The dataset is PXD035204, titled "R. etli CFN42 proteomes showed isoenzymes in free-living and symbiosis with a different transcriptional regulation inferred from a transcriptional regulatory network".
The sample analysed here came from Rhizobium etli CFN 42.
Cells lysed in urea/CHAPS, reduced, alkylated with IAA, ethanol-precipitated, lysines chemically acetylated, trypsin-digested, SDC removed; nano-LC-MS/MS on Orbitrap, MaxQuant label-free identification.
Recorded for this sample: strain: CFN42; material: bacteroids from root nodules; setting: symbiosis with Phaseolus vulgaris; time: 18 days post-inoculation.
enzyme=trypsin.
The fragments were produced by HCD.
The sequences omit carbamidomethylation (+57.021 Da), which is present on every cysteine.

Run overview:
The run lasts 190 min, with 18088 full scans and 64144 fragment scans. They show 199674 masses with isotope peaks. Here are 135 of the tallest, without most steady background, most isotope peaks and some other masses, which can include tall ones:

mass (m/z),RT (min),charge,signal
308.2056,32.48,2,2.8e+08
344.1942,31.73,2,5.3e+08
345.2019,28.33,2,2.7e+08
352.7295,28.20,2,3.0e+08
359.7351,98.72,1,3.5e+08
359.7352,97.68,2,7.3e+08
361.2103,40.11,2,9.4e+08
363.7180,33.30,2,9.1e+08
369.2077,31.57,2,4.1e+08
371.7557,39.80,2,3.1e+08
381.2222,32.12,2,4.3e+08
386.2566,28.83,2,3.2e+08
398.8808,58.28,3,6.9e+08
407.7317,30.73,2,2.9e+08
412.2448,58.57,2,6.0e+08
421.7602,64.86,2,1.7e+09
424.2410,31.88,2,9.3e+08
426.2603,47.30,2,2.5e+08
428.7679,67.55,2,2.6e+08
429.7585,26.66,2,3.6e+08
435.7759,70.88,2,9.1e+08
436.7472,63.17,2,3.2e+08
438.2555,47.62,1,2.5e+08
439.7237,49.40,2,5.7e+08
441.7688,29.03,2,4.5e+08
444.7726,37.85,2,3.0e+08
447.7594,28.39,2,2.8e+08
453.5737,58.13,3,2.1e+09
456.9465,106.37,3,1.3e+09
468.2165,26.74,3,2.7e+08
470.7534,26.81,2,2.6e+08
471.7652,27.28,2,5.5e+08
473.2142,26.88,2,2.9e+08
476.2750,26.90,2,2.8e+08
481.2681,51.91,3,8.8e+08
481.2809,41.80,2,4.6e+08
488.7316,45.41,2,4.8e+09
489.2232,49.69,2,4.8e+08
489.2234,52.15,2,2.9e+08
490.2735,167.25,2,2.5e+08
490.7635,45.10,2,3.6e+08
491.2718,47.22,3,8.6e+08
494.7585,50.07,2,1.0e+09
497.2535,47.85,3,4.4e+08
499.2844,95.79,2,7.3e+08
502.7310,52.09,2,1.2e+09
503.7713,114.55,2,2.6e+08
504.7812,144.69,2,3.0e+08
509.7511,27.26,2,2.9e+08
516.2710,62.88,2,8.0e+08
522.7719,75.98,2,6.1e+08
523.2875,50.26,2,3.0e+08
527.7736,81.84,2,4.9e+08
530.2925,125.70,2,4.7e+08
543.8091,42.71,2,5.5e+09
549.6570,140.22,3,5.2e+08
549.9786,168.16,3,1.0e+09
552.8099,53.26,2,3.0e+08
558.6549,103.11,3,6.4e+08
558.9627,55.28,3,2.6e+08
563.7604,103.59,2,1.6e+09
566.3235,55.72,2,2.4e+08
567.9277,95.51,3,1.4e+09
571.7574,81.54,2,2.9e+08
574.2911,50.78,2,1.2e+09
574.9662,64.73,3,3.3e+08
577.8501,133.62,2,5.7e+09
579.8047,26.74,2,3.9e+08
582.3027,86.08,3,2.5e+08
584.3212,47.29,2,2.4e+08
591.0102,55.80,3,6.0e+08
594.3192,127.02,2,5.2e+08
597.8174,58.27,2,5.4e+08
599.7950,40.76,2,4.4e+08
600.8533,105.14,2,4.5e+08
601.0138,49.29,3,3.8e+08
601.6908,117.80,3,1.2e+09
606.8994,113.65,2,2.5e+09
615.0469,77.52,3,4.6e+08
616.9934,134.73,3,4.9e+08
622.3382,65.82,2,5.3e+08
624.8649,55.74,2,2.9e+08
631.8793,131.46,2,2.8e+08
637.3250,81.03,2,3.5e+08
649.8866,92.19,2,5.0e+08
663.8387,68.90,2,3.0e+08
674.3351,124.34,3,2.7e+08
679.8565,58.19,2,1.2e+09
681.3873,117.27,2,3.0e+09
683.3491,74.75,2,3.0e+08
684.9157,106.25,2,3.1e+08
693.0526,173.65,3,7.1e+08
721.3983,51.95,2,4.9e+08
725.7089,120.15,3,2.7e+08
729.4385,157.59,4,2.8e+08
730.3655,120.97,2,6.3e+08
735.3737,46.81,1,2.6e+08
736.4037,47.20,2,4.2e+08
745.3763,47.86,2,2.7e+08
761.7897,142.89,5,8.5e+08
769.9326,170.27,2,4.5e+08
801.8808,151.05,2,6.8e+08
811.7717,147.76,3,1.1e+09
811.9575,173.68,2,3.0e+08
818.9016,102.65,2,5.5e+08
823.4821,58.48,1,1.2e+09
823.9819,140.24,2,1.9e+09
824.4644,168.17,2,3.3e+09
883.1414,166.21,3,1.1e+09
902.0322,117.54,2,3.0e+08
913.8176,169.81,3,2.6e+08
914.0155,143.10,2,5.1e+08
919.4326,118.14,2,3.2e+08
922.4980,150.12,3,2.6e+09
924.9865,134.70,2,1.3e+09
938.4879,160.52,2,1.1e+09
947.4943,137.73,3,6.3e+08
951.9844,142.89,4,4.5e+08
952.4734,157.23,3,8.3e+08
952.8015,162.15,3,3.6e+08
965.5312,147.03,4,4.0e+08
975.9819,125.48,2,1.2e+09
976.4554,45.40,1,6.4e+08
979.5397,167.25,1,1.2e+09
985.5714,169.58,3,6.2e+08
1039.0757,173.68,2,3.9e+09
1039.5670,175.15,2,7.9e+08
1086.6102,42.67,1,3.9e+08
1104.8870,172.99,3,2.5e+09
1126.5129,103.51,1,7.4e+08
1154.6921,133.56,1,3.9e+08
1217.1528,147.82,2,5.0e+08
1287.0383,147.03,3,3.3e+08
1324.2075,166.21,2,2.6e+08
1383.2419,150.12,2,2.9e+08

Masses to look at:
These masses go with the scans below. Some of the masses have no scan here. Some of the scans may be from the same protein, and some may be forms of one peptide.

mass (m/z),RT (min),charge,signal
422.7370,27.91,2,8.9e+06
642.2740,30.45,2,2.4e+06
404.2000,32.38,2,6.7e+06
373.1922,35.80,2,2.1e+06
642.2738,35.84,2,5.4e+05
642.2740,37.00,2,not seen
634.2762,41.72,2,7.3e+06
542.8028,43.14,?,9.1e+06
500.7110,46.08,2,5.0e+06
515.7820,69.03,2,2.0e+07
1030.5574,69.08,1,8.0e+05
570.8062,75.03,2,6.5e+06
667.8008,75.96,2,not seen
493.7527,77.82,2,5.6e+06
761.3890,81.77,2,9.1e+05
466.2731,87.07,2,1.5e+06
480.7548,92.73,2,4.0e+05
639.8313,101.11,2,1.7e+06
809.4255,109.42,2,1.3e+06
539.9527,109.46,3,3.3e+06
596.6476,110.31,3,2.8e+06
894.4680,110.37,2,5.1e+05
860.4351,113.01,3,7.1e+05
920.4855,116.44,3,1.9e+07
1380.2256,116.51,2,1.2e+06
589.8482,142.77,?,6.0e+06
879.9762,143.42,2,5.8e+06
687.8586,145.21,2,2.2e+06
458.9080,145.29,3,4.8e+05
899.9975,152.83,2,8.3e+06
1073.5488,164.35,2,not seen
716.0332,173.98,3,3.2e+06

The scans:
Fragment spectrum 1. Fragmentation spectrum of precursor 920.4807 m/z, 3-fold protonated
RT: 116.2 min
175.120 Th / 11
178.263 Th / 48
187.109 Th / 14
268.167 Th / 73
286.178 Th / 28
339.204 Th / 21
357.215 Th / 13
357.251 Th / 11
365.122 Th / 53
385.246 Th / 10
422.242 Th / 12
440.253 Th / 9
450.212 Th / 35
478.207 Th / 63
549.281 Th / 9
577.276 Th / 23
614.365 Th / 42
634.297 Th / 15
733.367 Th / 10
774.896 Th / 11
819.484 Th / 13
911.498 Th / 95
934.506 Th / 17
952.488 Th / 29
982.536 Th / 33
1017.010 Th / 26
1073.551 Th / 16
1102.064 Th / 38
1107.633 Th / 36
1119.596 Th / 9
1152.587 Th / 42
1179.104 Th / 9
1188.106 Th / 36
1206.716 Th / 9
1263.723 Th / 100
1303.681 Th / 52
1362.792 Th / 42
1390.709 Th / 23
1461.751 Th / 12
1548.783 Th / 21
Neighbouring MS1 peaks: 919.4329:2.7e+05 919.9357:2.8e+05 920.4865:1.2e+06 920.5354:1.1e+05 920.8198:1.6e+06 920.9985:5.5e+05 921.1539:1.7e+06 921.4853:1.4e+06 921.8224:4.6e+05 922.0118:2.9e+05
Interpreted peaks:
ion	m/z
y1 +R	175.120
y5	614.365
y8 +PAE	911.498
y9 +A	982.536
y10 +H	1119.596
y12 +PS	1303.681
y13 +S	1390.709
y14 +A	1461.751
y15 +S	1548.783
y15^2+	774.896
y19^2+	952.488
y20^2+ +E	1017.010
y22^2+ +GL	1102.064
y23^2+ +T	1152.587
y24^2+ +A	1188.106
b2 +VS	187.109
b3 +V	286.178
b4 +V	385.246
b23^2+	1073.551
y24-H2O^2+	1179.104
b3-H2O	268.167
a4	357.251
PIQ internal	339.204
SVVA internal	357.215
PIQT internal	440.253
Best hit: VSVVATGLEGNALSASPSHAPAEPIQTR (high, 90%)

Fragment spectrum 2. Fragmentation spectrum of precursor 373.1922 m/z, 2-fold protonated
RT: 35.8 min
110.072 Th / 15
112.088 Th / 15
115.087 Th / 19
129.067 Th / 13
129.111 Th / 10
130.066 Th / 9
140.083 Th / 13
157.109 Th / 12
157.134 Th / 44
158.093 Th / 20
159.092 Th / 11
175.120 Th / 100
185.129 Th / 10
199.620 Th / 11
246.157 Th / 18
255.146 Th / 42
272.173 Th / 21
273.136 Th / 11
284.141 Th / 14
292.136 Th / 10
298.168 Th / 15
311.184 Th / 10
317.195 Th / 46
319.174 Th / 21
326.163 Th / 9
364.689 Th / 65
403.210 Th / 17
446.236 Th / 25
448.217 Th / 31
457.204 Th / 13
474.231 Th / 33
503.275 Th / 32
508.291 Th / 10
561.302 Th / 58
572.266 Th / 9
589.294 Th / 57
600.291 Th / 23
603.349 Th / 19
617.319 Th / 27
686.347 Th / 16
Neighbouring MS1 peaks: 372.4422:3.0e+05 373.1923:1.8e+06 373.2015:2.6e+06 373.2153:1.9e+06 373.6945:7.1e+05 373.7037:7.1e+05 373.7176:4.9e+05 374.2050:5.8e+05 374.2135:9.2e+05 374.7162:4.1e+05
Interpreted peaks:
ion	m/z
y1 +R	175.120
y2 +A	246.157
y3 +A	317.195
y4 +W	503.275
y5 +N	617.319
b2 +GA	129.067
y1-H2O	157.109
y1-NH3	158.093
y5-NH3	600.291
immonium R-NH3	112.088
immonium W	159.092
Best hit: GANWAAR (very high, 99%)

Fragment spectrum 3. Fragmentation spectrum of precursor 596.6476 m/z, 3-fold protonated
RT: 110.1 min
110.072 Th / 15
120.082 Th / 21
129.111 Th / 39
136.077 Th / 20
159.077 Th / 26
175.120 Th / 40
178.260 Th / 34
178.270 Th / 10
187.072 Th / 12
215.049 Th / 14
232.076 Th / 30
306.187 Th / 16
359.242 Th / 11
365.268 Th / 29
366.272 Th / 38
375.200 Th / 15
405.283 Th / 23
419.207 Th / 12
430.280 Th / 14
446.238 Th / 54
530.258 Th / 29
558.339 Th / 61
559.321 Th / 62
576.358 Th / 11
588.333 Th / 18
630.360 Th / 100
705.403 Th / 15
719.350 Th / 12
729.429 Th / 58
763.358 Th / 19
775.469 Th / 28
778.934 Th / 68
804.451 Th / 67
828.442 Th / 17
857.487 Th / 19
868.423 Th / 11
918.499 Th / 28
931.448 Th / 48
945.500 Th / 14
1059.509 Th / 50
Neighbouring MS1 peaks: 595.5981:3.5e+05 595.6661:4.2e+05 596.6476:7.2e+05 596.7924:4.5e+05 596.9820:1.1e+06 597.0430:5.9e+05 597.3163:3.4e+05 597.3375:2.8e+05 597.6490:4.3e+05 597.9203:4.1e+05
Interpreted peaks:
ion	m/z
y1 +R	175.120
y3 +AE	375.200
y4 +A	446.238
y5 +I	559.321
y6 +A	630.360
y7 +V	729.429
y8 +Q	857.487
y13^2+	705.403
y14^2+ +F	778.934
b2 +AC	232.076
b6	763.358
b8 +PA	931.448
b9 +Q	1059.509
b9^2+	530.258
immonium F	120.082
Best hit: ACFLRDPAQVAIAAER (very high, 99%)

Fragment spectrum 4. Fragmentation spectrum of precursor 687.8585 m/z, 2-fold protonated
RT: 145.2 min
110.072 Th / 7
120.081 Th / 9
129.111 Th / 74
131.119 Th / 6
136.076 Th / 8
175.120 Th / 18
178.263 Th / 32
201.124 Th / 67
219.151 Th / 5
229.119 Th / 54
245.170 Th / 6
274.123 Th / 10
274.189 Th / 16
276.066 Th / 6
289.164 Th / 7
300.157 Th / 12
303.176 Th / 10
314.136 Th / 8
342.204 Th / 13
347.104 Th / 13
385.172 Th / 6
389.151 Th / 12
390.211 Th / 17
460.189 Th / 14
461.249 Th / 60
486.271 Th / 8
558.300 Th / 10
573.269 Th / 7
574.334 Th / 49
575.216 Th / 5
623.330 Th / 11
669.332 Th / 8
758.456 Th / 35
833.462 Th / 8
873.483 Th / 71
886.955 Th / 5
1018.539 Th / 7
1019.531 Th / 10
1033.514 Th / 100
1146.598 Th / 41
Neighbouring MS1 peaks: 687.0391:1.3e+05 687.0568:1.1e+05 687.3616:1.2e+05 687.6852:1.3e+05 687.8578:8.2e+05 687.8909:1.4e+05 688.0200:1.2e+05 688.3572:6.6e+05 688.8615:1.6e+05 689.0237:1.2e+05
Interpreted peaks:
ion	m/z
y1 +R	175.120
y2 +N	289.164
y3 +T	390.211
y4 +A	461.249
y5 +I	574.334
y7 +AL	758.456
y8 +D	873.483
y9 +C	1033.514
y10 +L	1146.598
b2 +DI	229.119
b3 +L	342.204
a2	201.124
LC internal	274.123
CD internal	276.066
DAL internal	300.157
CDA internal	347.104
LCD internal	389.151
LCDA internal	460.189
Best hit: DILCDALIATNR (very high, 99%)

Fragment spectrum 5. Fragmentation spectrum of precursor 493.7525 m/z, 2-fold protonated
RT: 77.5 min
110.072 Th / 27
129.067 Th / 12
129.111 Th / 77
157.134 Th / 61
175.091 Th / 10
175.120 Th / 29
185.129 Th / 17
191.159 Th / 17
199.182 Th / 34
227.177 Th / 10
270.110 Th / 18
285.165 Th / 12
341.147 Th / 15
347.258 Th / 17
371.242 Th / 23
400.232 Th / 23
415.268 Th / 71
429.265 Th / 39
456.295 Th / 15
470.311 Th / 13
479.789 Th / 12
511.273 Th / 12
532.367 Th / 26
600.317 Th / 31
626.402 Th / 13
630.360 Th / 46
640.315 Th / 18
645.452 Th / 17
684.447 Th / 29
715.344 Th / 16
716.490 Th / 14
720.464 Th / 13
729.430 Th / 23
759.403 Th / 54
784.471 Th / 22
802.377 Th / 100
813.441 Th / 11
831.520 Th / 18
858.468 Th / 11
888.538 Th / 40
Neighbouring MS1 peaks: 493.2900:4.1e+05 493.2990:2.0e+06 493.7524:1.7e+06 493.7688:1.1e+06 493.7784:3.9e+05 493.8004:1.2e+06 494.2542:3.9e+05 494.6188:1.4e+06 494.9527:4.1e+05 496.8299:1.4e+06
Interpreted peaks:
ion	m/z
y1 +R	175.120
y4 +YYV	600.317
y5 +D	715.344
y6 +S	802.377
b2 +AL	185.129
a2	157.134
Best hit: ALSDYYVR (very high, 99%)

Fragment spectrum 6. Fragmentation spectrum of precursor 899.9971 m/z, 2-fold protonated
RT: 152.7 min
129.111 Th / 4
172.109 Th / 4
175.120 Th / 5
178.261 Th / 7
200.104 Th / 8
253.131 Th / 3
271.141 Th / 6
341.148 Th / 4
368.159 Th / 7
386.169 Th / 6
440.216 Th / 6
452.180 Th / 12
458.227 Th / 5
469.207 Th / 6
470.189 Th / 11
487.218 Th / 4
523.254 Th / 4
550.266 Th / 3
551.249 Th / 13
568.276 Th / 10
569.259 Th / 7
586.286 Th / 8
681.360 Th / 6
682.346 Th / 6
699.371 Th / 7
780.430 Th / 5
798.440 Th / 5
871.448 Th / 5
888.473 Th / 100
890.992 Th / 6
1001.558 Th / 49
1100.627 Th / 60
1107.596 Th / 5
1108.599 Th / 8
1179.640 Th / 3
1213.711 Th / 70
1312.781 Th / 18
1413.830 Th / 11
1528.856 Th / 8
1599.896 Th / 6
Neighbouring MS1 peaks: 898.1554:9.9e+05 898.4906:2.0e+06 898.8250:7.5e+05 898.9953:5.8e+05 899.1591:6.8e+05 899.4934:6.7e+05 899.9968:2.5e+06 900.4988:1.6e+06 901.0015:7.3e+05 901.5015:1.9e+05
Interpreted peaks:
ion	m/z
y1 +R	175.120
y7	888.473
y8 +I	1001.558
y9 +V	1100.627
y10 +I	1213.711
y11 +V	1312.781
y12 +T	1413.830
y13 +D	1528.856
y14 +A	1599.896
b2 +QA	200.104
b3 +A	271.141
b4 +D	386.169
b5 +T	487.218
b6 +V	586.286
b7 +I	699.371
b8 +V	798.440
y7-NH3	871.448
b3-H2O	253.131
b4-H2O	368.159
b5-H2O	469.207
b5-NH3	470.189
b6-H2O	568.276
b6-NH3	569.259
b7-H2O	681.360
b7-NH3	682.346
b8-H2O	780.430
a2	172.109
precursor-H2O^2+	890.992
Best hit: QAADTVIVIPNQNLFR (very high, 99%)

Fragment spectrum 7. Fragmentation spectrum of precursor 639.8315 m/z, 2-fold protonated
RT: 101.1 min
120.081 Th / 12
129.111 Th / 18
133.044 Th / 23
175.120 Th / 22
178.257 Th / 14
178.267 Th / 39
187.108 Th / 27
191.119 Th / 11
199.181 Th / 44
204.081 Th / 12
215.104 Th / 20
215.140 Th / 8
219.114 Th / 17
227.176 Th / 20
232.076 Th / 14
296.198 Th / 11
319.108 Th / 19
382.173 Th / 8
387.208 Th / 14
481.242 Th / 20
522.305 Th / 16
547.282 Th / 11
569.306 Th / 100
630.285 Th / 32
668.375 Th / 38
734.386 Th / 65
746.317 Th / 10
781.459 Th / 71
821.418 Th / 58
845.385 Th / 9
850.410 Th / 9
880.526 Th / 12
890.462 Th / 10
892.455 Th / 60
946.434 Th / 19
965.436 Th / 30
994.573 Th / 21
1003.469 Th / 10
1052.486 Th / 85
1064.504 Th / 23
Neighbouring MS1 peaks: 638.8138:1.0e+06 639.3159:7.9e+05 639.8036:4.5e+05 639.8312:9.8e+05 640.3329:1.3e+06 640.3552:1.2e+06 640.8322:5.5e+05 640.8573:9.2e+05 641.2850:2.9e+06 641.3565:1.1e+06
Interpreted peaks:
ion	m/z
y1 +R	175.120
y4 +YLA	522.305
y6 +PD	734.386
y7 +S	821.418
y8 +A	892.455
y9 +C	1052.486
b2 +LL	227.176
b3 +C	387.208
a2	199.181
CAS internal	319.108
immonium C(cam)	133.044
Best hit: LLCASPDYLAR (moderate, 75%); or ILCASPDYLAR (very low, 25%)
Likely co-fragmented peptide: EGVNVLVPAPER (2+, m/z 640.36): y5 569.306, y6 668.375, y7 781.459, y8 880.526, y9 994.573

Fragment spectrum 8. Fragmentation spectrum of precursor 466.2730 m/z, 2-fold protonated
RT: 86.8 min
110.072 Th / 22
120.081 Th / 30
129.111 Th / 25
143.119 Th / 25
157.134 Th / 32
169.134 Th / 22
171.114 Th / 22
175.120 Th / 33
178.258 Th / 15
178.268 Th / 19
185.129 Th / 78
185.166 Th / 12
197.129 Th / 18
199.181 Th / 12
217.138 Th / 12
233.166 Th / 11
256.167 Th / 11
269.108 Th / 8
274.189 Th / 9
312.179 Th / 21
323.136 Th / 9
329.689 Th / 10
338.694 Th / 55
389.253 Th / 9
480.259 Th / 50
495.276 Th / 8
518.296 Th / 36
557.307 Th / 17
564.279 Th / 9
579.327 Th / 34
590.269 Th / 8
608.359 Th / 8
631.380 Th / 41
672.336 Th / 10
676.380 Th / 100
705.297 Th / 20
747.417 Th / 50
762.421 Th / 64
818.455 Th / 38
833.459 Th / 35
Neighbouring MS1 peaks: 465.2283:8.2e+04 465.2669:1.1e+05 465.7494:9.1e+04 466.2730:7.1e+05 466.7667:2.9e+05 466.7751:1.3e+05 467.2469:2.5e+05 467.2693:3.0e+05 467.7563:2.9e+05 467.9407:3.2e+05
Interpreted peaks:
ion	m/z
y1 +R	175.120
y4 +TFG	480.259
y5 +V	579.327
y6 +P	676.380
y6^2+	338.694
y7 +A	747.417
y8 +A	818.455
b2 +IA	185.129
b3 +A	256.167
y6-H2O^2+	329.689
a2	157.134
PV-CO internal	169.134
PV internal	197.129
immonium F	120.081
Best hit: IAAPVTFGR (very high, 99%)

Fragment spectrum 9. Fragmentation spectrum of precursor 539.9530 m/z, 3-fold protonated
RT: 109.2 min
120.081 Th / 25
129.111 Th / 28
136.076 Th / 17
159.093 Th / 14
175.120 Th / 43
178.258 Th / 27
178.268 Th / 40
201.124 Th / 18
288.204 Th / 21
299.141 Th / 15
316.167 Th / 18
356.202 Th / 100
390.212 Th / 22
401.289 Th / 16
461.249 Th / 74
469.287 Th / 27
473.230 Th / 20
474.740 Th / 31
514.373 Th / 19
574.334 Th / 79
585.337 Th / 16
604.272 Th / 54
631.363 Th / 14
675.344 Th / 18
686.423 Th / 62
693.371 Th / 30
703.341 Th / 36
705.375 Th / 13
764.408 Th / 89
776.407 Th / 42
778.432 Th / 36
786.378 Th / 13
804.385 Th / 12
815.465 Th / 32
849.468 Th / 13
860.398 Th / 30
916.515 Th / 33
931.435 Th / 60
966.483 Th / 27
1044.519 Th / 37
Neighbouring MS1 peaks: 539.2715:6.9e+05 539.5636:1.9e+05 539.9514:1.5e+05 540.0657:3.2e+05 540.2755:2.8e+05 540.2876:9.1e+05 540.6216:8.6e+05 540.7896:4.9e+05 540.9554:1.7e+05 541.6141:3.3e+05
Relative to scan 4, this peptide measures about 243.13 Da heavier. Recurring here: scan 4's y1, y3, y4 and y5. Moved by the same mass: that scan's b3 to 585.337 (b5 here).
Interpreted peaks:
ion	m/z
y1 +R	175.120
y3 +TN	390.212
y4 +A	461.249
y5 +I	574.334
b5	585.337
b7 +CD	860.398
b8 +A	931.435
b9 +L	1044.519
Best hit: SRDILCDALIATNR (very high, 99%)

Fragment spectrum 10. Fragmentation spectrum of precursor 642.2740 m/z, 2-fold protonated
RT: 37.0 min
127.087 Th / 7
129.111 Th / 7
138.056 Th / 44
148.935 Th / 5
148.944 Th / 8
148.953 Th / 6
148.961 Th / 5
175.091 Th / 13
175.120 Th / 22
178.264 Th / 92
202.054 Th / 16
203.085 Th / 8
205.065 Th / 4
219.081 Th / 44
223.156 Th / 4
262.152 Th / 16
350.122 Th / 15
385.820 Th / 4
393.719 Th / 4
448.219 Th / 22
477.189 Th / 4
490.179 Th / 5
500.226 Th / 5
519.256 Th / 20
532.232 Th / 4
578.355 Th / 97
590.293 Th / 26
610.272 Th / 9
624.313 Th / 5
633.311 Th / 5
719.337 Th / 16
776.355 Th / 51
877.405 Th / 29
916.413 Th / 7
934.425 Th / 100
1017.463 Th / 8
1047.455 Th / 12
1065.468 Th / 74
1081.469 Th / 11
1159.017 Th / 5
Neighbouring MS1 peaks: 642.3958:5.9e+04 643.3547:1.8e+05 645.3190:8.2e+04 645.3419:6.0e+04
Interpreted peaks:
ion	m/z
y1 +R	175.120
y2 +S	262.152
y4 +GE	448.219
y5 +A	519.256
y6 +A	590.293
y7 +E	719.337
y8 +G	776.355
y9 +T	877.405
y10 +G	934.425
y11 +M	1065.468
b2 +AM[Oxidation]	219.081
b3 +M	350.122
y10-H2O	916.413
y11-H2O	1047.455
b5-H2O	490.179
precursor-CH4SO^2+	610.272
Best hit: AM[Oxidation]MGTGEAAGESR (very high, 99%)

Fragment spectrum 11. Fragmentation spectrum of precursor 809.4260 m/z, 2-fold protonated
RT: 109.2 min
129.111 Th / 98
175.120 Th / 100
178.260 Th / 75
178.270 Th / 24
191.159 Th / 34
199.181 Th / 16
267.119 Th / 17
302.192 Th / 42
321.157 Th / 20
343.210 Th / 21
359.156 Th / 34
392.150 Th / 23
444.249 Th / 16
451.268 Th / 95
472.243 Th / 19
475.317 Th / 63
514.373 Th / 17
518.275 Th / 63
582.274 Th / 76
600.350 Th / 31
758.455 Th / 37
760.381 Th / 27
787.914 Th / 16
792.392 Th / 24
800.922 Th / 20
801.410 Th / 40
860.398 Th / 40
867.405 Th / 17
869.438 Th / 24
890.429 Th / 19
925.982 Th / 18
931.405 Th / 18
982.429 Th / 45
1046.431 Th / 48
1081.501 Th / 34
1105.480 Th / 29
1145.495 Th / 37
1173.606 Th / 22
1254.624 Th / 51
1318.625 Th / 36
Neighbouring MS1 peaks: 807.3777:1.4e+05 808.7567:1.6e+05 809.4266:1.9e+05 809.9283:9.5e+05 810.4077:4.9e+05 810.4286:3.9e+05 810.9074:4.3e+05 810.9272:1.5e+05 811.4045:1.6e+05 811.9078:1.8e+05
Compared with scan 4, this peptide measures about 243.13 Da heavier. The peaks in common include that scan's y1 and y7. Moved by the same mass: scan 4's b2 to 472.243 (b4 here).
Interpreted peaks:
ion	m/z
y1 +R	175.120
y7	758.455
b4	472.243
b7 +LCD	860.398
precursor-NH3^2+	800.922
Best hit: SRDILCDALIATNR (low, 60%); or anything else (low, 40%)

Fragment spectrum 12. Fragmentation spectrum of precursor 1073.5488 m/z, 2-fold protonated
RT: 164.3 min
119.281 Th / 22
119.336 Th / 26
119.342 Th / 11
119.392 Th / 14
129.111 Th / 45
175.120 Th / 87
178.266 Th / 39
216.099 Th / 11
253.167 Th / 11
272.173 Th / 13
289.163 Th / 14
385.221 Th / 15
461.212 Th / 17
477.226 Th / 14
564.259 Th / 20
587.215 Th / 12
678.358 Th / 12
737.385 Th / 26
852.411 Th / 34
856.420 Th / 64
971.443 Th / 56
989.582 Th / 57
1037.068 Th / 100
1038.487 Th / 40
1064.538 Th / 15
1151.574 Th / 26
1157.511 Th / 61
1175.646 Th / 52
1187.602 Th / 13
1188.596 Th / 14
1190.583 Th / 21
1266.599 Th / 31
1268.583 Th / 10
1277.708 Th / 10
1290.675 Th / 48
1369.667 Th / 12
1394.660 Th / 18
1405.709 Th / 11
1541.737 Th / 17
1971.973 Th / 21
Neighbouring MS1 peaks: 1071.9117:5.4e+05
Interpreted peaks:
ion	m/z
y1 +R	175.120
y6	678.358
y9 +IVV	989.582
y11 +AD	1175.646
y12 +D	1290.675
y13 +D	1405.709
b3 +IRD	385.221
b7	856.420
b8 +D	971.443
b10 +AD	1157.511
b12 +IV	1369.667
b18	1971.973
b2-NH3	253.167
precursor-H2O^2+	1064.538
Best hit: IRDEVQDDADIVVGAIFDR (high, 90%)

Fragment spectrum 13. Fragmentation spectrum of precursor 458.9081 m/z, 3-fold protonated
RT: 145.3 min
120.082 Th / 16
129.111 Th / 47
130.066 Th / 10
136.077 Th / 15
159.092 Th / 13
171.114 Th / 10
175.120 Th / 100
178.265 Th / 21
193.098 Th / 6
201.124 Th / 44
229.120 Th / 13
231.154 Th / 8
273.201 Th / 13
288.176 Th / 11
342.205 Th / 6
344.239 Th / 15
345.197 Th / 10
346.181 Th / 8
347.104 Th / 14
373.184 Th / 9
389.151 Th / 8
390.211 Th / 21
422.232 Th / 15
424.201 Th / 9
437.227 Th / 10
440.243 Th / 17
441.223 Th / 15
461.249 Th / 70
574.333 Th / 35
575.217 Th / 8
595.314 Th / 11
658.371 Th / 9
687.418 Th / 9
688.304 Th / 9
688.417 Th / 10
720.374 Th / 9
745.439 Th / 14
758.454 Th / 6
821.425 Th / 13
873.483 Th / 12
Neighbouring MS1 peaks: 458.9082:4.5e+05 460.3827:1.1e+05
Same neutral mass as scan 4, at another charge and at about the same time. Recurring here: that scan's b2, b3, y1, y3, y4, y5, y7 and y8.
Interpreted peaks:
ion	m/z
y1 +R	175.120
y3 +TN	390.211
y4 +A	461.249
y5 +I	574.333
y6 +L	687.418
y7 +A	758.454
y8 +D	873.483
b2 +DI	229.120
b3 +L	342.205
b6 +CDA	688.304
y3-NH3	373.184
a2	201.124
CDA internal	347.104
LCD internal	389.151
Best hit: DILCDALIATNR (very high, 99%)

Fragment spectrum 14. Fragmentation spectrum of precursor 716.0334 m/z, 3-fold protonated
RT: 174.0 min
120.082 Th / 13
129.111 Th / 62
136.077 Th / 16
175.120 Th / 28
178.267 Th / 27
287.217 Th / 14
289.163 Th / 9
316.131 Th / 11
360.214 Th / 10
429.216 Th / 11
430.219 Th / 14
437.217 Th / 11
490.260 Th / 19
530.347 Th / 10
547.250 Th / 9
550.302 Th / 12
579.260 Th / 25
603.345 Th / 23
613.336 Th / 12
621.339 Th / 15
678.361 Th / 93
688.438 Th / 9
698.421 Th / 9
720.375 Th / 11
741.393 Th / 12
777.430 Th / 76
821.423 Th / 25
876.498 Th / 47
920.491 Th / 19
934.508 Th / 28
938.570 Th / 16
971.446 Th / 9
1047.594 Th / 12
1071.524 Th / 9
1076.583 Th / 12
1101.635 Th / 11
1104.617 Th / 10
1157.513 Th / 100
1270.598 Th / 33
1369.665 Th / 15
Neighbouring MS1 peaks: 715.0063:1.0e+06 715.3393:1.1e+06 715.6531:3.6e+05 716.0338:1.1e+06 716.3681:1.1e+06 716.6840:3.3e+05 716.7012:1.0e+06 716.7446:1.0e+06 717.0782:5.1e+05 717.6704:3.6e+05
The same neutral mass as scan 12, in a different charge state, but 10 min later. Shared peaks include that scan's b8, b10, b12, y1 and y6.
Interpreted peaks:
ion	m/z
y1 +R	175.120
y3 +FD	437.217
y4 +I	550.302
y5 +A	621.339
y6 +G	678.361
y7 +V	777.430
y8 +V	876.498
y10 +DI	1104.617
b5	613.336
b6 +Q	741.393
b8 +DD	971.446
b10 +AD	1157.513
b10^2+	579.260
b11 +I	1270.598
b12 +V	1369.665
immonium F	120.082
Best hit: IRDEVQDDADIVVGAIFDR (very high, 99%)

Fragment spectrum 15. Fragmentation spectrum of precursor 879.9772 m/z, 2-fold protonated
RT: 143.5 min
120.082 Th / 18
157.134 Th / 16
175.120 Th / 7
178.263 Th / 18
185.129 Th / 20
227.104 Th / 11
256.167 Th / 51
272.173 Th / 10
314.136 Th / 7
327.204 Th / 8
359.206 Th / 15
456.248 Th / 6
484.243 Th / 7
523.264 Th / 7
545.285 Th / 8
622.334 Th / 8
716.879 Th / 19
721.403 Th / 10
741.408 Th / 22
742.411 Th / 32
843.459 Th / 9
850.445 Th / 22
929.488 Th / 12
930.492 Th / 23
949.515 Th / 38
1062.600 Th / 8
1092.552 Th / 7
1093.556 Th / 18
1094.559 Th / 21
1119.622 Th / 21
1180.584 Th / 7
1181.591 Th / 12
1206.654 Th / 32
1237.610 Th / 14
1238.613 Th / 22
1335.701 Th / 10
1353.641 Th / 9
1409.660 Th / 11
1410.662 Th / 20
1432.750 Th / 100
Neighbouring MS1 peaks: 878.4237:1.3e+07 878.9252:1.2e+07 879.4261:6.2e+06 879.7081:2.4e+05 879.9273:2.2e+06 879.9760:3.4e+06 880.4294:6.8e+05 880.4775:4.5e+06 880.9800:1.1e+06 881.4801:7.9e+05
Interpreted peaks:
ion	m/z
y1 +R	175.120
y4 +NYA	523.264
y5 +V	622.334
y6 +V	721.403
y7 +E	850.445
y8 +V	949.515
y9 +I	1062.600
y10 +G	1119.622
y11 +S	1206.654
y12 +E	1335.701
y13 +P	1432.750
y13^2+	716.879
b2 +AI	185.129
b3 +A	256.167
b4 +A	327.204
a2	157.134
PE internal	227.104
PES internal	314.136
PESGI internal	484.243
Best hit: AIAAPESGIVEVVNYAR (very high, 99%)
Likely co-fragmented peptide: ISFGDGSYSTPVWSPR (2+, m/z 878.42): y2 272.173, y3 359.206, y4 545.285, y6 741.408, y8 929.488, y9 1092.552

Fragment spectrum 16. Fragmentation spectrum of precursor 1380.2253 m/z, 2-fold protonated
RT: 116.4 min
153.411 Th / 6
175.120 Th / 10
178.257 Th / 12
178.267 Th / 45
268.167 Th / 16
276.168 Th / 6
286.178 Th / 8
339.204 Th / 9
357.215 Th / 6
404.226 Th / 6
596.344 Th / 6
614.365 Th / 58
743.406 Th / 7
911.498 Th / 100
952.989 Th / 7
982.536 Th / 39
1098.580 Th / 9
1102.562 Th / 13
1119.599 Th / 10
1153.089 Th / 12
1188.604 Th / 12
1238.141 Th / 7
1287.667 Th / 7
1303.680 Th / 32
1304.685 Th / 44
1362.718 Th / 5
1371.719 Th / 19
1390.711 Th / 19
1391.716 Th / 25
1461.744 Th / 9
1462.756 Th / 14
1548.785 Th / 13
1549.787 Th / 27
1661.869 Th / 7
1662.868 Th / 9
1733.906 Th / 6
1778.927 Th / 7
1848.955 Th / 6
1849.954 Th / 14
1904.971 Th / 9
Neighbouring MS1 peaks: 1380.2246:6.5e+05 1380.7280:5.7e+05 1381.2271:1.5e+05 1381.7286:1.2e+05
The same neutral mass as scan 1, in a different charge state and at about the same time. The peaks in common include that scan's y5, y8, y9, y10, y12, y13, y14 and y15.
Interpreted peaks:
ion	m/z
y1 +R	175.120
y2 +T	276.168
y3 +Q	404.226
y5 +PI	614.365
y6 +E	743.406
y8 +PA	911.498
y9 +A	982.536
y10 +H	1119.599
y12 +PS	1303.680
y13 +S	1390.711
y14 +A	1461.744
y15 +S	1548.785
y16 +L	1661.869
b3 +VSV	286.178
b12	1098.580
b20	1848.955
y10-NH3	1102.562
b3-H2O	268.167
b7-H2O	596.344
precursor-NH3^2+	1371.719
PIQ internal	339.204
SVVA internal	357.215
y12 13C	1304.685
y13 13C	1391.716
y14 13C	1462.756
y16 13C	1662.868
Best hit: VSVVATGLEGNALSASPSHAPAEPIQTR (very high, 98%)

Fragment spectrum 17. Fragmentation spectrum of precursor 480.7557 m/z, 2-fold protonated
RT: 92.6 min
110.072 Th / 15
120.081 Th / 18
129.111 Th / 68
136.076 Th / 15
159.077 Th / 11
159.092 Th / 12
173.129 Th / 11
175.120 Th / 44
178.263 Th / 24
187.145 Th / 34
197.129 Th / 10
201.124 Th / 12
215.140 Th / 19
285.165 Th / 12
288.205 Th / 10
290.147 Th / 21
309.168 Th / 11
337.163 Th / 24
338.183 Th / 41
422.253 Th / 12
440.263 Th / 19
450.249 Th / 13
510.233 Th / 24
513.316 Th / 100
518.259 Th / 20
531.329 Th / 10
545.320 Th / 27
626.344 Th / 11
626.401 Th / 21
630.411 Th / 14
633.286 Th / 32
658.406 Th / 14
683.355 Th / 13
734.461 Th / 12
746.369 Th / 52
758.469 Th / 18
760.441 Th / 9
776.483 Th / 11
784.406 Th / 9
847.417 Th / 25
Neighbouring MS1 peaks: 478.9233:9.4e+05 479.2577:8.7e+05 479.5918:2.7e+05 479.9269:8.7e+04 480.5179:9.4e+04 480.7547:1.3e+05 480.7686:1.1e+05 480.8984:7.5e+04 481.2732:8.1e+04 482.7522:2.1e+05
Interpreted peaks:
ion	m/z
y1 +R	175.120
y2 +D	290.147
y4 +ID	518.259
y5 +D	633.286
y6 +L	746.369
y7 +T	847.417
b2 +LT	215.140
b2-H2O	197.129
a2	187.145
Best hit: LTLDIDDR (very high, 99%)

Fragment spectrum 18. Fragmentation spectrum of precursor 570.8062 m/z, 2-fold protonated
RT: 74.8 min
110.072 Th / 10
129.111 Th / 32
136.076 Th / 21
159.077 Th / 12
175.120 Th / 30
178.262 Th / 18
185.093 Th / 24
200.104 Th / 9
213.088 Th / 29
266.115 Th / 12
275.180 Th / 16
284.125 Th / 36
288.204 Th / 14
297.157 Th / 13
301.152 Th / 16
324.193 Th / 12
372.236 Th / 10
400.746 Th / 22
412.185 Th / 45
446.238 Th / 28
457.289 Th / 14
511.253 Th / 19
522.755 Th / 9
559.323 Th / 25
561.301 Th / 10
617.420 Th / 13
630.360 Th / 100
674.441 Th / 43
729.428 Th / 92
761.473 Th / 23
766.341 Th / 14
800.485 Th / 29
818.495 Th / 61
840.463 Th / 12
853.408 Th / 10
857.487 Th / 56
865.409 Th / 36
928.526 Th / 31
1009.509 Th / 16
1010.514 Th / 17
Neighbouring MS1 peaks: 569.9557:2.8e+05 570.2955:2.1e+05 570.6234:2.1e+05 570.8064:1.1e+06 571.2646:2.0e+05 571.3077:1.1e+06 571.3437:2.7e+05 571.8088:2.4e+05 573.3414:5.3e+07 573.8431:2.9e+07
Compared with scan 3, this peptide measures about 647.32 Da lighter. The peaks in common include that scan's y1, y4, y5, y6, y7 and y8. Moved by the same mass: that scan's b8 to 284.125 (b3 here), b9 to 412.185 (b4 here).
Interpreted peaks:
ion	m/z
y1 +R	175.120
y4 +AAE	446.238
y5 +I	559.323
y6 +A	630.360
y7 +V	729.428
y8 +Q	857.487
y9 +A	928.526
b2 +DP	213.088
b3 +A	284.125
b4 +Q	412.185
b5 +V	511.253
y8-NH3	840.463
b3-H2O	266.115
a2	185.093
AQ internal	200.104
PAQ internal	297.157
Best hit: DPAQVAIAAER (very high, 99%)

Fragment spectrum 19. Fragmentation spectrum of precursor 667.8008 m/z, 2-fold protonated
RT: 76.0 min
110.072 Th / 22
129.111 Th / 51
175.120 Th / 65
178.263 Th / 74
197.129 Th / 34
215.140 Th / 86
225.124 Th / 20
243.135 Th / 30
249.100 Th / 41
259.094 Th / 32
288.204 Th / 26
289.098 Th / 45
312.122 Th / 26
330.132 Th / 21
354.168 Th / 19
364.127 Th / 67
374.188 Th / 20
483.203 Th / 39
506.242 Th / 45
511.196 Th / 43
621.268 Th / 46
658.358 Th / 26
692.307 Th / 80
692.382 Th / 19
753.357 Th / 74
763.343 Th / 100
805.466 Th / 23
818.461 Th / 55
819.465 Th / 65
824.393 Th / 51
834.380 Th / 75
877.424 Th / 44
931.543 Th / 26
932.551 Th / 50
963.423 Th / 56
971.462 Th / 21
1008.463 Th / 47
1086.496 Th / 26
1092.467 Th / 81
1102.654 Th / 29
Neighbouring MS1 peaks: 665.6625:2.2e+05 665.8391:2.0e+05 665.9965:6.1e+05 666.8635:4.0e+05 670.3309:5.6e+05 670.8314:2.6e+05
Interpreted peaks:
ion	m/z
y1 +R	175.120
y4 +MAE	506.242
y5 +D	621.268
y6 +A	692.307
y7 +A	763.343
y8 +A	834.380
y9 +E	963.423
y10 +E	1092.467
b2 +EI	243.135
b2-H2O	225.124
b3-H2O	354.168
a2	215.140
EE internal	259.094
EEA-H2O internal	312.122
EEA internal	330.132
Best hit: EIEEAAADMAER (very high, 99%)

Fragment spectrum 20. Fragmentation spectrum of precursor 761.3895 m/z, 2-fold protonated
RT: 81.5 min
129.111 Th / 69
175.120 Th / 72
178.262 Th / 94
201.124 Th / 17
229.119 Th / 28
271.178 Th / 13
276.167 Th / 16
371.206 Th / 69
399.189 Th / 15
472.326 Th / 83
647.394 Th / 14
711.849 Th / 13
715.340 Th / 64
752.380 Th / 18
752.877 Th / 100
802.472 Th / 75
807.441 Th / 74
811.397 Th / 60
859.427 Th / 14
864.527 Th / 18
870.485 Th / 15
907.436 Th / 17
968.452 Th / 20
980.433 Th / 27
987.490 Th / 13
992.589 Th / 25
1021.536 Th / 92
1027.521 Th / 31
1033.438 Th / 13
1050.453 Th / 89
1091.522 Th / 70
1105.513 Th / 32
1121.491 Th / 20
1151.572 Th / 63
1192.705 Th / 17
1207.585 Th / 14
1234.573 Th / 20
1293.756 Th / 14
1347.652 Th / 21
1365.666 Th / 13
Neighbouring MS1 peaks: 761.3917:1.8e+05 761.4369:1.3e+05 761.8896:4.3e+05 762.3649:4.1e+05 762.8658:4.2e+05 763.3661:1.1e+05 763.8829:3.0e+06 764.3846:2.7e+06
Interpreted peaks:
ion	m/z
y1 +R	175.120
y4 +AII	472.326
y7 +GYD	807.441
y11	1151.572
y13 +VD	1365.666
b3 +RVD	371.206
b7	715.340
b10 +GYD	1050.453
b11 +A	1121.491
b12 +I	1234.573
b13 +I	1347.652
y2-NH3	271.178
precursor-H2O^2+	752.380
precursor-NH3^2+	752.877
Best hit: RVDAASDGYDAIIR (very high, 99%)

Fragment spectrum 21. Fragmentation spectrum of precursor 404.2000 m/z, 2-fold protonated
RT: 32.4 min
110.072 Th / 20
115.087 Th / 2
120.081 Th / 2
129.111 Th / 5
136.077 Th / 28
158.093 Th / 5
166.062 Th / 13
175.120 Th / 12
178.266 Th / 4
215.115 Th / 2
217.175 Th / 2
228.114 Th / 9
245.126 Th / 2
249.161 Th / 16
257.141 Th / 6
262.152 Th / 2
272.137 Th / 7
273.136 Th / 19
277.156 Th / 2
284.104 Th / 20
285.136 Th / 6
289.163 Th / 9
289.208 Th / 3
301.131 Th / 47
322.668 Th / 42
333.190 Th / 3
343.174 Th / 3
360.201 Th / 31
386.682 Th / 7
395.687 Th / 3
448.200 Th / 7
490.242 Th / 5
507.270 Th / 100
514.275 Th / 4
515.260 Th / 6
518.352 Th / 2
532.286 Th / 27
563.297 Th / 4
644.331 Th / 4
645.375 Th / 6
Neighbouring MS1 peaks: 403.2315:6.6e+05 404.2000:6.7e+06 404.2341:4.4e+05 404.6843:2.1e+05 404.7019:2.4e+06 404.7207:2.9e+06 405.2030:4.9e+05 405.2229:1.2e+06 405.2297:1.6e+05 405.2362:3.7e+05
Interpreted peaks:
ion	m/z
y1 +R	175.120
y3 +GG	289.163
y4 +A	360.201
y5 +F	507.270
y6 +H	644.331
y6^2+	322.668
b2 +YH	301.131
b3 +F	448.200
y1-NH3	158.093
y2-NH3	215.115
y3-NH3	272.137
y4-NH3	343.174
y5-NH3	490.242
a2	273.136
precursor-NH3^2+	395.687
HF-CO internal	257.141
HF internal	285.136
immonium H	110.072
immonium F	120.081
immonium Y	136.077
Best hit: YHFAGGR (very high, 99%)

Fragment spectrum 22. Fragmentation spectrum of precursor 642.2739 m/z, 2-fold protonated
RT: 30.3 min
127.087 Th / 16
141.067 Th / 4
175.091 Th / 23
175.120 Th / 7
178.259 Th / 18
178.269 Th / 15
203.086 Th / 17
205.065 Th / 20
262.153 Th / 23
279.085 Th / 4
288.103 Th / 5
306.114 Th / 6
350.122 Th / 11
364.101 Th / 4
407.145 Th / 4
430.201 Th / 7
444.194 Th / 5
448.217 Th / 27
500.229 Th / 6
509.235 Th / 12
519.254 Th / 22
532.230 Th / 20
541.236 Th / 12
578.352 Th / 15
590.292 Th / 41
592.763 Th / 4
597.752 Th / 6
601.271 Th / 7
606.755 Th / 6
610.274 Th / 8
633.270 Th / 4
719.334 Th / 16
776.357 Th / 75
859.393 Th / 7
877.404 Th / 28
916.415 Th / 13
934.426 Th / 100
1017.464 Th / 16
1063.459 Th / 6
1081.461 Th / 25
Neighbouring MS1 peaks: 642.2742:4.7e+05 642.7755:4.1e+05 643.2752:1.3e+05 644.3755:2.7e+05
Same precursor as scan 10, but 7 min earlier. A modification may sit on another residue here, which would move the fragments between the two sites. The peaks in common include that scan's y2, y4, y5, y6, y7, y8, y9 and y10.
Interpreted peaks:
ion	m/z
y1 +R	175.120
y2 +S	262.153
y4 +GE	448.217
y5 +A	519.254
y6 +A	590.292
y7 +E	719.334
y8 +G	776.357
y9 +T	877.404
y10 +G	934.426
y11 +M[Oxidation]	1081.461
y11^2+	541.236
y12^2+ +M	606.755
b2 +AM	203.086
b3 +M[Oxidation]	350.122
b4 +G	407.145
y9-H2O	859.393
y10-H2O	916.415
y11-CH4SO	1017.464
y11-H2O	1063.459
y11-CH4SO^2+	509.235
y11-H2O^2+	532.230
y12-H2O^2+	597.752
b5-CH4SO	444.194
a2	175.091
precursor-CH4SO^2+	610.274
precursor-H2O^2+	633.270
M[Oxidation]G internal	205.065
MM[Oxidation] internal	279.085
M[Oxidation]GT-H2O internal	288.103
M[Oxidation]GT internal	306.114
Best hit: AMM[Oxidation]GTGEAAGESR (very high, 99%)

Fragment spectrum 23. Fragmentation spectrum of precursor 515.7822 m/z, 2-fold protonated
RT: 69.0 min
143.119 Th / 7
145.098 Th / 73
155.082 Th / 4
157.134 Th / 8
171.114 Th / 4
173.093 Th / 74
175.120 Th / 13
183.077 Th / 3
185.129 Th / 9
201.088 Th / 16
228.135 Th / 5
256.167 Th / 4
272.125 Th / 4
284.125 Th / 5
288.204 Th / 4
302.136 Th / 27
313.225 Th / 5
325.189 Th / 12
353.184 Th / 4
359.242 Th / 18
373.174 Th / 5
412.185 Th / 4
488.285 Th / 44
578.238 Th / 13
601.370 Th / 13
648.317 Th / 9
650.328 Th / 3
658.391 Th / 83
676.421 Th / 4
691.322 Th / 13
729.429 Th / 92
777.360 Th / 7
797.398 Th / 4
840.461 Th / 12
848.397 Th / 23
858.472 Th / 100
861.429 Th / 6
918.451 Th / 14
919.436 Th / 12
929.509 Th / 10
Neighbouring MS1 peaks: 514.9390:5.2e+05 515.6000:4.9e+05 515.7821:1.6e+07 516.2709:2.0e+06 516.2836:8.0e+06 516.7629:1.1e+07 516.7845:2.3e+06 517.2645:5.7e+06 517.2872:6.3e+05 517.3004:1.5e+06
Interpreted peaks:
ion	m/z
y1 +R	175.120
y2 +L	288.204
y3 +A	359.242
y4 +E	488.285
y5 +I	601.370
y6 +G	658.391
y7 +A	729.429
y8 +E	858.472
y9 +A	929.509
b2 +TA	173.093
b3 +E	302.136
b4 +A	373.174
y8-H2O	840.461
b2-H2O	155.082
b3-H2O	284.125
b5-H2O	412.185
a2	145.098
AL-CO internal	157.134
AE-H2O internal	183.077
AL internal	185.129
AE internal	201.088
AEA internal	272.125
Best hit: TAEAGIEALR (very high, 99%)
Likely co-fragmented peptide: LGGLICNER (2+, m/z 516.27): b2 171.114, b3 228.135, y4 578.238, y5 691.322, y7 861.429, y8 918.451

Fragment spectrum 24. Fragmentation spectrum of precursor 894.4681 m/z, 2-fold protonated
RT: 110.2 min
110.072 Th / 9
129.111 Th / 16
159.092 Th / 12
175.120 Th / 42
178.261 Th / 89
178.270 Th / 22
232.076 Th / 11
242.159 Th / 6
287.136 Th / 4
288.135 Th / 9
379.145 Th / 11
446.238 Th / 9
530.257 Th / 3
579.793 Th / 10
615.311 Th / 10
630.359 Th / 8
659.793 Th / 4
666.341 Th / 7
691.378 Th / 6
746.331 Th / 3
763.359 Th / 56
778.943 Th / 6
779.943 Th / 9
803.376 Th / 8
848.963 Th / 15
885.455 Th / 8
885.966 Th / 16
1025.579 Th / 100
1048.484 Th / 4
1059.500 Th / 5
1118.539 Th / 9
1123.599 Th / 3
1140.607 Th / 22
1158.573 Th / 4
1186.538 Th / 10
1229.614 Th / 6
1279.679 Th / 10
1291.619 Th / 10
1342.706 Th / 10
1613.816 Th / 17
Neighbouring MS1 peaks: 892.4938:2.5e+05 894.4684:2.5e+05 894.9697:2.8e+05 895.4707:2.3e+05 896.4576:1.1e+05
Same neutral mass as scan 3, in a different charge state and at about the same time. Recurring here: that scan's b2, b6, b9, b9^2+, y1, y4 and y6.
Interpreted peaks:
ion	m/z
y1 +R	175.120
y4 +AAE	446.238
y6 +AI	630.359
y10	1025.579
y11 +D	1140.607
b2 +AC	232.076
b3 +F	379.145
b6 +LRD	763.359
b9 +PAQ	1059.500
b9^2+	530.257
b10 +V	1158.573
b10^2+	579.793
b11 +A	1229.614
b11^2+	615.311
b12 +I	1342.706
b15 +AAE	1613.816
y2-NH3	287.136
y12-NH3	1279.679
b6-NH3	746.331
precursor-H2O^2+	885.455
Best hit: ACFLRDPAQVAIAAER (very high, 99%)

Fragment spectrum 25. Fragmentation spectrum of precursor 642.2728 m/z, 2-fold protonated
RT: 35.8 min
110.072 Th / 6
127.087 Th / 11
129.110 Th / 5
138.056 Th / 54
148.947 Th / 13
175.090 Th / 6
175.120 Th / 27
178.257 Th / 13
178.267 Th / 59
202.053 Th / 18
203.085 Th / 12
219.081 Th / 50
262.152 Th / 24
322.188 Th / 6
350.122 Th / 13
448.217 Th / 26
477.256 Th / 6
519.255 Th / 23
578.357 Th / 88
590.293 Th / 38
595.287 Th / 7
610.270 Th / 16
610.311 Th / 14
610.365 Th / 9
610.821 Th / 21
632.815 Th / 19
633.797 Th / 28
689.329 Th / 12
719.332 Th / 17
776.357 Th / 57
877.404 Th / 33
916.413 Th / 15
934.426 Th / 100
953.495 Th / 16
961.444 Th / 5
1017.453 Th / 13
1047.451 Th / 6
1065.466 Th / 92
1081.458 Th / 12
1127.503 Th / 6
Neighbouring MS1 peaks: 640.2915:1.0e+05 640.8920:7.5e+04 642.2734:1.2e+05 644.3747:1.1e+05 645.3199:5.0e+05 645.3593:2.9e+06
The same precursor as scan 22, but 5 min later. A modification may sit on another residue here, which would move the fragments between the two sites. Recurring here: scan 22's y2, y4, y5, y6, y7, y8, y9 and y10.
Interpreted peaks:
ion	m/z
y1 +R	175.120
y2 +S	262.152
y4 +GE	448.217
y5 +A	519.255
y6 +A	590.293
y7 +E	719.332
y8 +G	776.357
y9 +T	877.404
y10 +G	934.426
y11 +M	1065.466
b2 +AM[Oxidation]	219.081
b3 +M	350.122
y10-H2O	916.413
y11-H2O	1047.451
Best hit: AM[Oxidation]MGTGEAAGESR (very high, 98%)

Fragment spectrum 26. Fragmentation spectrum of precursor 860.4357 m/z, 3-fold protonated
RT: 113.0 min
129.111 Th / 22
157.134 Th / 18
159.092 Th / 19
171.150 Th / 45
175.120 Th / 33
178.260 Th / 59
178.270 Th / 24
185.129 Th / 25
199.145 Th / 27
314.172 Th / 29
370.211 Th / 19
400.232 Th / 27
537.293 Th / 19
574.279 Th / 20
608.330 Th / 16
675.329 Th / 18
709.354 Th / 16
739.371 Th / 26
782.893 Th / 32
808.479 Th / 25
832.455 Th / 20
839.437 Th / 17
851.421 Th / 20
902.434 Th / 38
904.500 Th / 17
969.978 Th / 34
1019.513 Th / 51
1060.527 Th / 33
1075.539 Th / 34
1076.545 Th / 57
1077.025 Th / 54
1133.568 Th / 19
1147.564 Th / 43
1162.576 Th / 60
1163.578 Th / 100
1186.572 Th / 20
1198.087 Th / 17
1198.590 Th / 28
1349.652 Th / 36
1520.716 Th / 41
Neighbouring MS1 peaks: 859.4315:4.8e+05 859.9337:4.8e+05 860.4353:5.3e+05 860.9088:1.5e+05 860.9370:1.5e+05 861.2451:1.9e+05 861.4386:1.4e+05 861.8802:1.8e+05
Interpreted peaks:
ion	m/z
y1 +R	175.120
y4 +PAG	400.232
y5 +H	537.293
y6 +A	608.330
y7 +M	739.371
y8 +Y	902.434
y17^2+	969.978
y18^2+ +V	1019.513
y19^2+ +D	1077.025
y20^2+ +I	1133.568
y21^2+ +E	1198.087
b2 +LA	185.129
b3 +E	314.172
b13^2+	709.354
b14^2+ +F	782.893
b15^2+ +I	839.437
a2	157.134
y21^2+ 13C	1198.590
Best hit: LAEIDVGHRPEAEFIYMAHPAGR (very high, 99%)

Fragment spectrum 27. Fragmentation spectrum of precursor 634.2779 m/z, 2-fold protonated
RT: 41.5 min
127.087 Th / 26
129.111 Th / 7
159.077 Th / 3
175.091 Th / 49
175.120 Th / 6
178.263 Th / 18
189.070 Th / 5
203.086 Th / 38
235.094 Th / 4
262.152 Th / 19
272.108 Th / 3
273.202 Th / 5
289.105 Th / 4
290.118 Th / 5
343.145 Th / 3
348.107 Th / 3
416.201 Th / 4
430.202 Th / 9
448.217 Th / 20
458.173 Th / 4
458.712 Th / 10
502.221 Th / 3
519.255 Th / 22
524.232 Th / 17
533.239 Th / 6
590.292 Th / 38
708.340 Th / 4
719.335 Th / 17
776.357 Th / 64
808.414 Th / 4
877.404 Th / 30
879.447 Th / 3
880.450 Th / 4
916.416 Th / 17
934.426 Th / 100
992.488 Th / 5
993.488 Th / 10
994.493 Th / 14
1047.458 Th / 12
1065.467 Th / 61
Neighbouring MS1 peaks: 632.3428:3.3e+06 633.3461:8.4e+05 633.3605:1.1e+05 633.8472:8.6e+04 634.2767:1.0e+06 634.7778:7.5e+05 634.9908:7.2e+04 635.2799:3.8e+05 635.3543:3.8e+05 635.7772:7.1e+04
Relative to scan 25, the neutral mass is about 15.99 Da lighter. Shared peaks include scan 25's y4, y5, y6, y7, y8, y9, y10 and y11. Shifted by that mass: scan 25's b2 to 203.086.
Interpreted peaks:
ion	m/z
y1 +R	175.120
y2 +S	262.152
y4 +GE	448.217
y5 +A	519.255
y6 +A	590.292
y7 +E	719.335
y8 +G	776.357
y9 +T	877.404
y10 +G	934.426
y11 +M	1065.467
y11^2+	533.239
b2 +AM	203.086
y4-H2O	430.202
y10-H2O	916.416
y10-H2O^2+	458.712
y11-H2O	1047.458
y11-H2O^2+	524.232
a2	175.091
GT internal	159.077
MG internal	189.070
MGT-H2O internal	272.108
MGT internal	290.118
Best hit: AMMGTGEAAGESR (very high, 99%)

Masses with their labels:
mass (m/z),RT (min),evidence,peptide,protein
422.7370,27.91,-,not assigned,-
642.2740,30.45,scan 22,AMM[Oxidation]GTGEAAGESR,ftsZ-1
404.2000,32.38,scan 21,YHFAGGR,aspB1
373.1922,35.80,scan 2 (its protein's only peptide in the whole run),GANWAAR,Hypothetical conserved protein (Q2K8K2) (rests on one peptide)
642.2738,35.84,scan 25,AM[Oxidation]MGTGEAAGESR,ftsZ-1
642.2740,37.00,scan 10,AM[Oxidation]MGTGEAAGESR,ftsZ-1
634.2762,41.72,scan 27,AMMGTGEAAGESR,ftsZ-1
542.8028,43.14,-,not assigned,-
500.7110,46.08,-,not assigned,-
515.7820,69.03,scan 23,TAEAGIEALR,ftsZ-1
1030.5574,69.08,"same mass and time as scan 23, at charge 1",TAEAGIEALR,ftsZ-1
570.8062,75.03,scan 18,DPAQVAIAAER,aspB1
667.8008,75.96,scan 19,EIEEAAADMAER,HTH-type transcriptional regulator TtuA (Q2KDC0)
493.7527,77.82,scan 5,ALSDYYVR,aspB1
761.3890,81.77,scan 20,RVDAASDGYDAIIR,HTH-type transcriptional regulator TtuA (Q2KDC0)
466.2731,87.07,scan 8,IAAPVTFGR,HTH-type transcriptional regulator TtuA (Q2KDC0)
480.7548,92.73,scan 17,LTLDIDDR,HTH-type transcriptional regulator TtuA (Q2KDC0)
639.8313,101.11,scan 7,LLCASPDYLAR (I or L uncertain),HTH-type transcriptional regulator TtuA (Q2KDC0)
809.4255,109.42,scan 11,SRDILCDALIATNR (uncertain),"aspB1, if the peptide is right"
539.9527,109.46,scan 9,SRDILCDALIATNR,aspB1
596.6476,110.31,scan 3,ACFLRDPAQVAIAAER,aspB1
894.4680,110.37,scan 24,ACFLRDPAQVAIAAER,aspB1
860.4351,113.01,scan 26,LAEIDVGHRPEAEFIYMAHPAGR,HTH-type transcriptional regulator TtuA (Q2KDC0)
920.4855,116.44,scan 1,VSVVATGLEGNALSASPSHAPAEPIQTR,ftsZ-1
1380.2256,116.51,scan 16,VSVVATGLEGNALSASPSHAPAEPIQTR,ftsZ-1
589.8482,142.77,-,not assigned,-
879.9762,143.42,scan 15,AIAAPESGIVEVVNYAR,aspB1
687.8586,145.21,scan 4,DILCDALIATNR,aspB1
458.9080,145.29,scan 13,DILCDALIATNR,aspB1
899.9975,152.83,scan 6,QAADTVIVIPNQNLFR,ftsZ-1
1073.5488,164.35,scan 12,IRDEVQDDADIVVGAIFDR,ftsZ-1
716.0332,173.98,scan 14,IRDEVQDDADIVVGAIFDR,ftsZ-1

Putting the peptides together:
- Scans 1, 6, 10, 12, 14, 16, 22, 23, 25 and 27: 5 peptides of Cell division protein FtsZ (ftsZ-1, A0AAN1EKC9). These scans cover residues 147-172, 225-237, 284-302 and 310-337 of its 340 residues.
- Scans 3, 4, 5, 9, 13, 15, 18, 21 and 24: 7 peptides of Aminotransferase (aspB1, Q2KCQ0). These scans cover residues 11-27, 75-82, 209-215, 299-312 and 365-380 of its 388 residues. Scan 11 may belong here too.
- Scans 7, 8, 17, 19, 20 and 26: 6 peptides of HTH-type transcriptional regulator TtuA (RHE_CH00344, Q2KDC0). These scans cover residues 75-86, 96-104, 123-144, 164-174 and 252-274 of its 303 residues.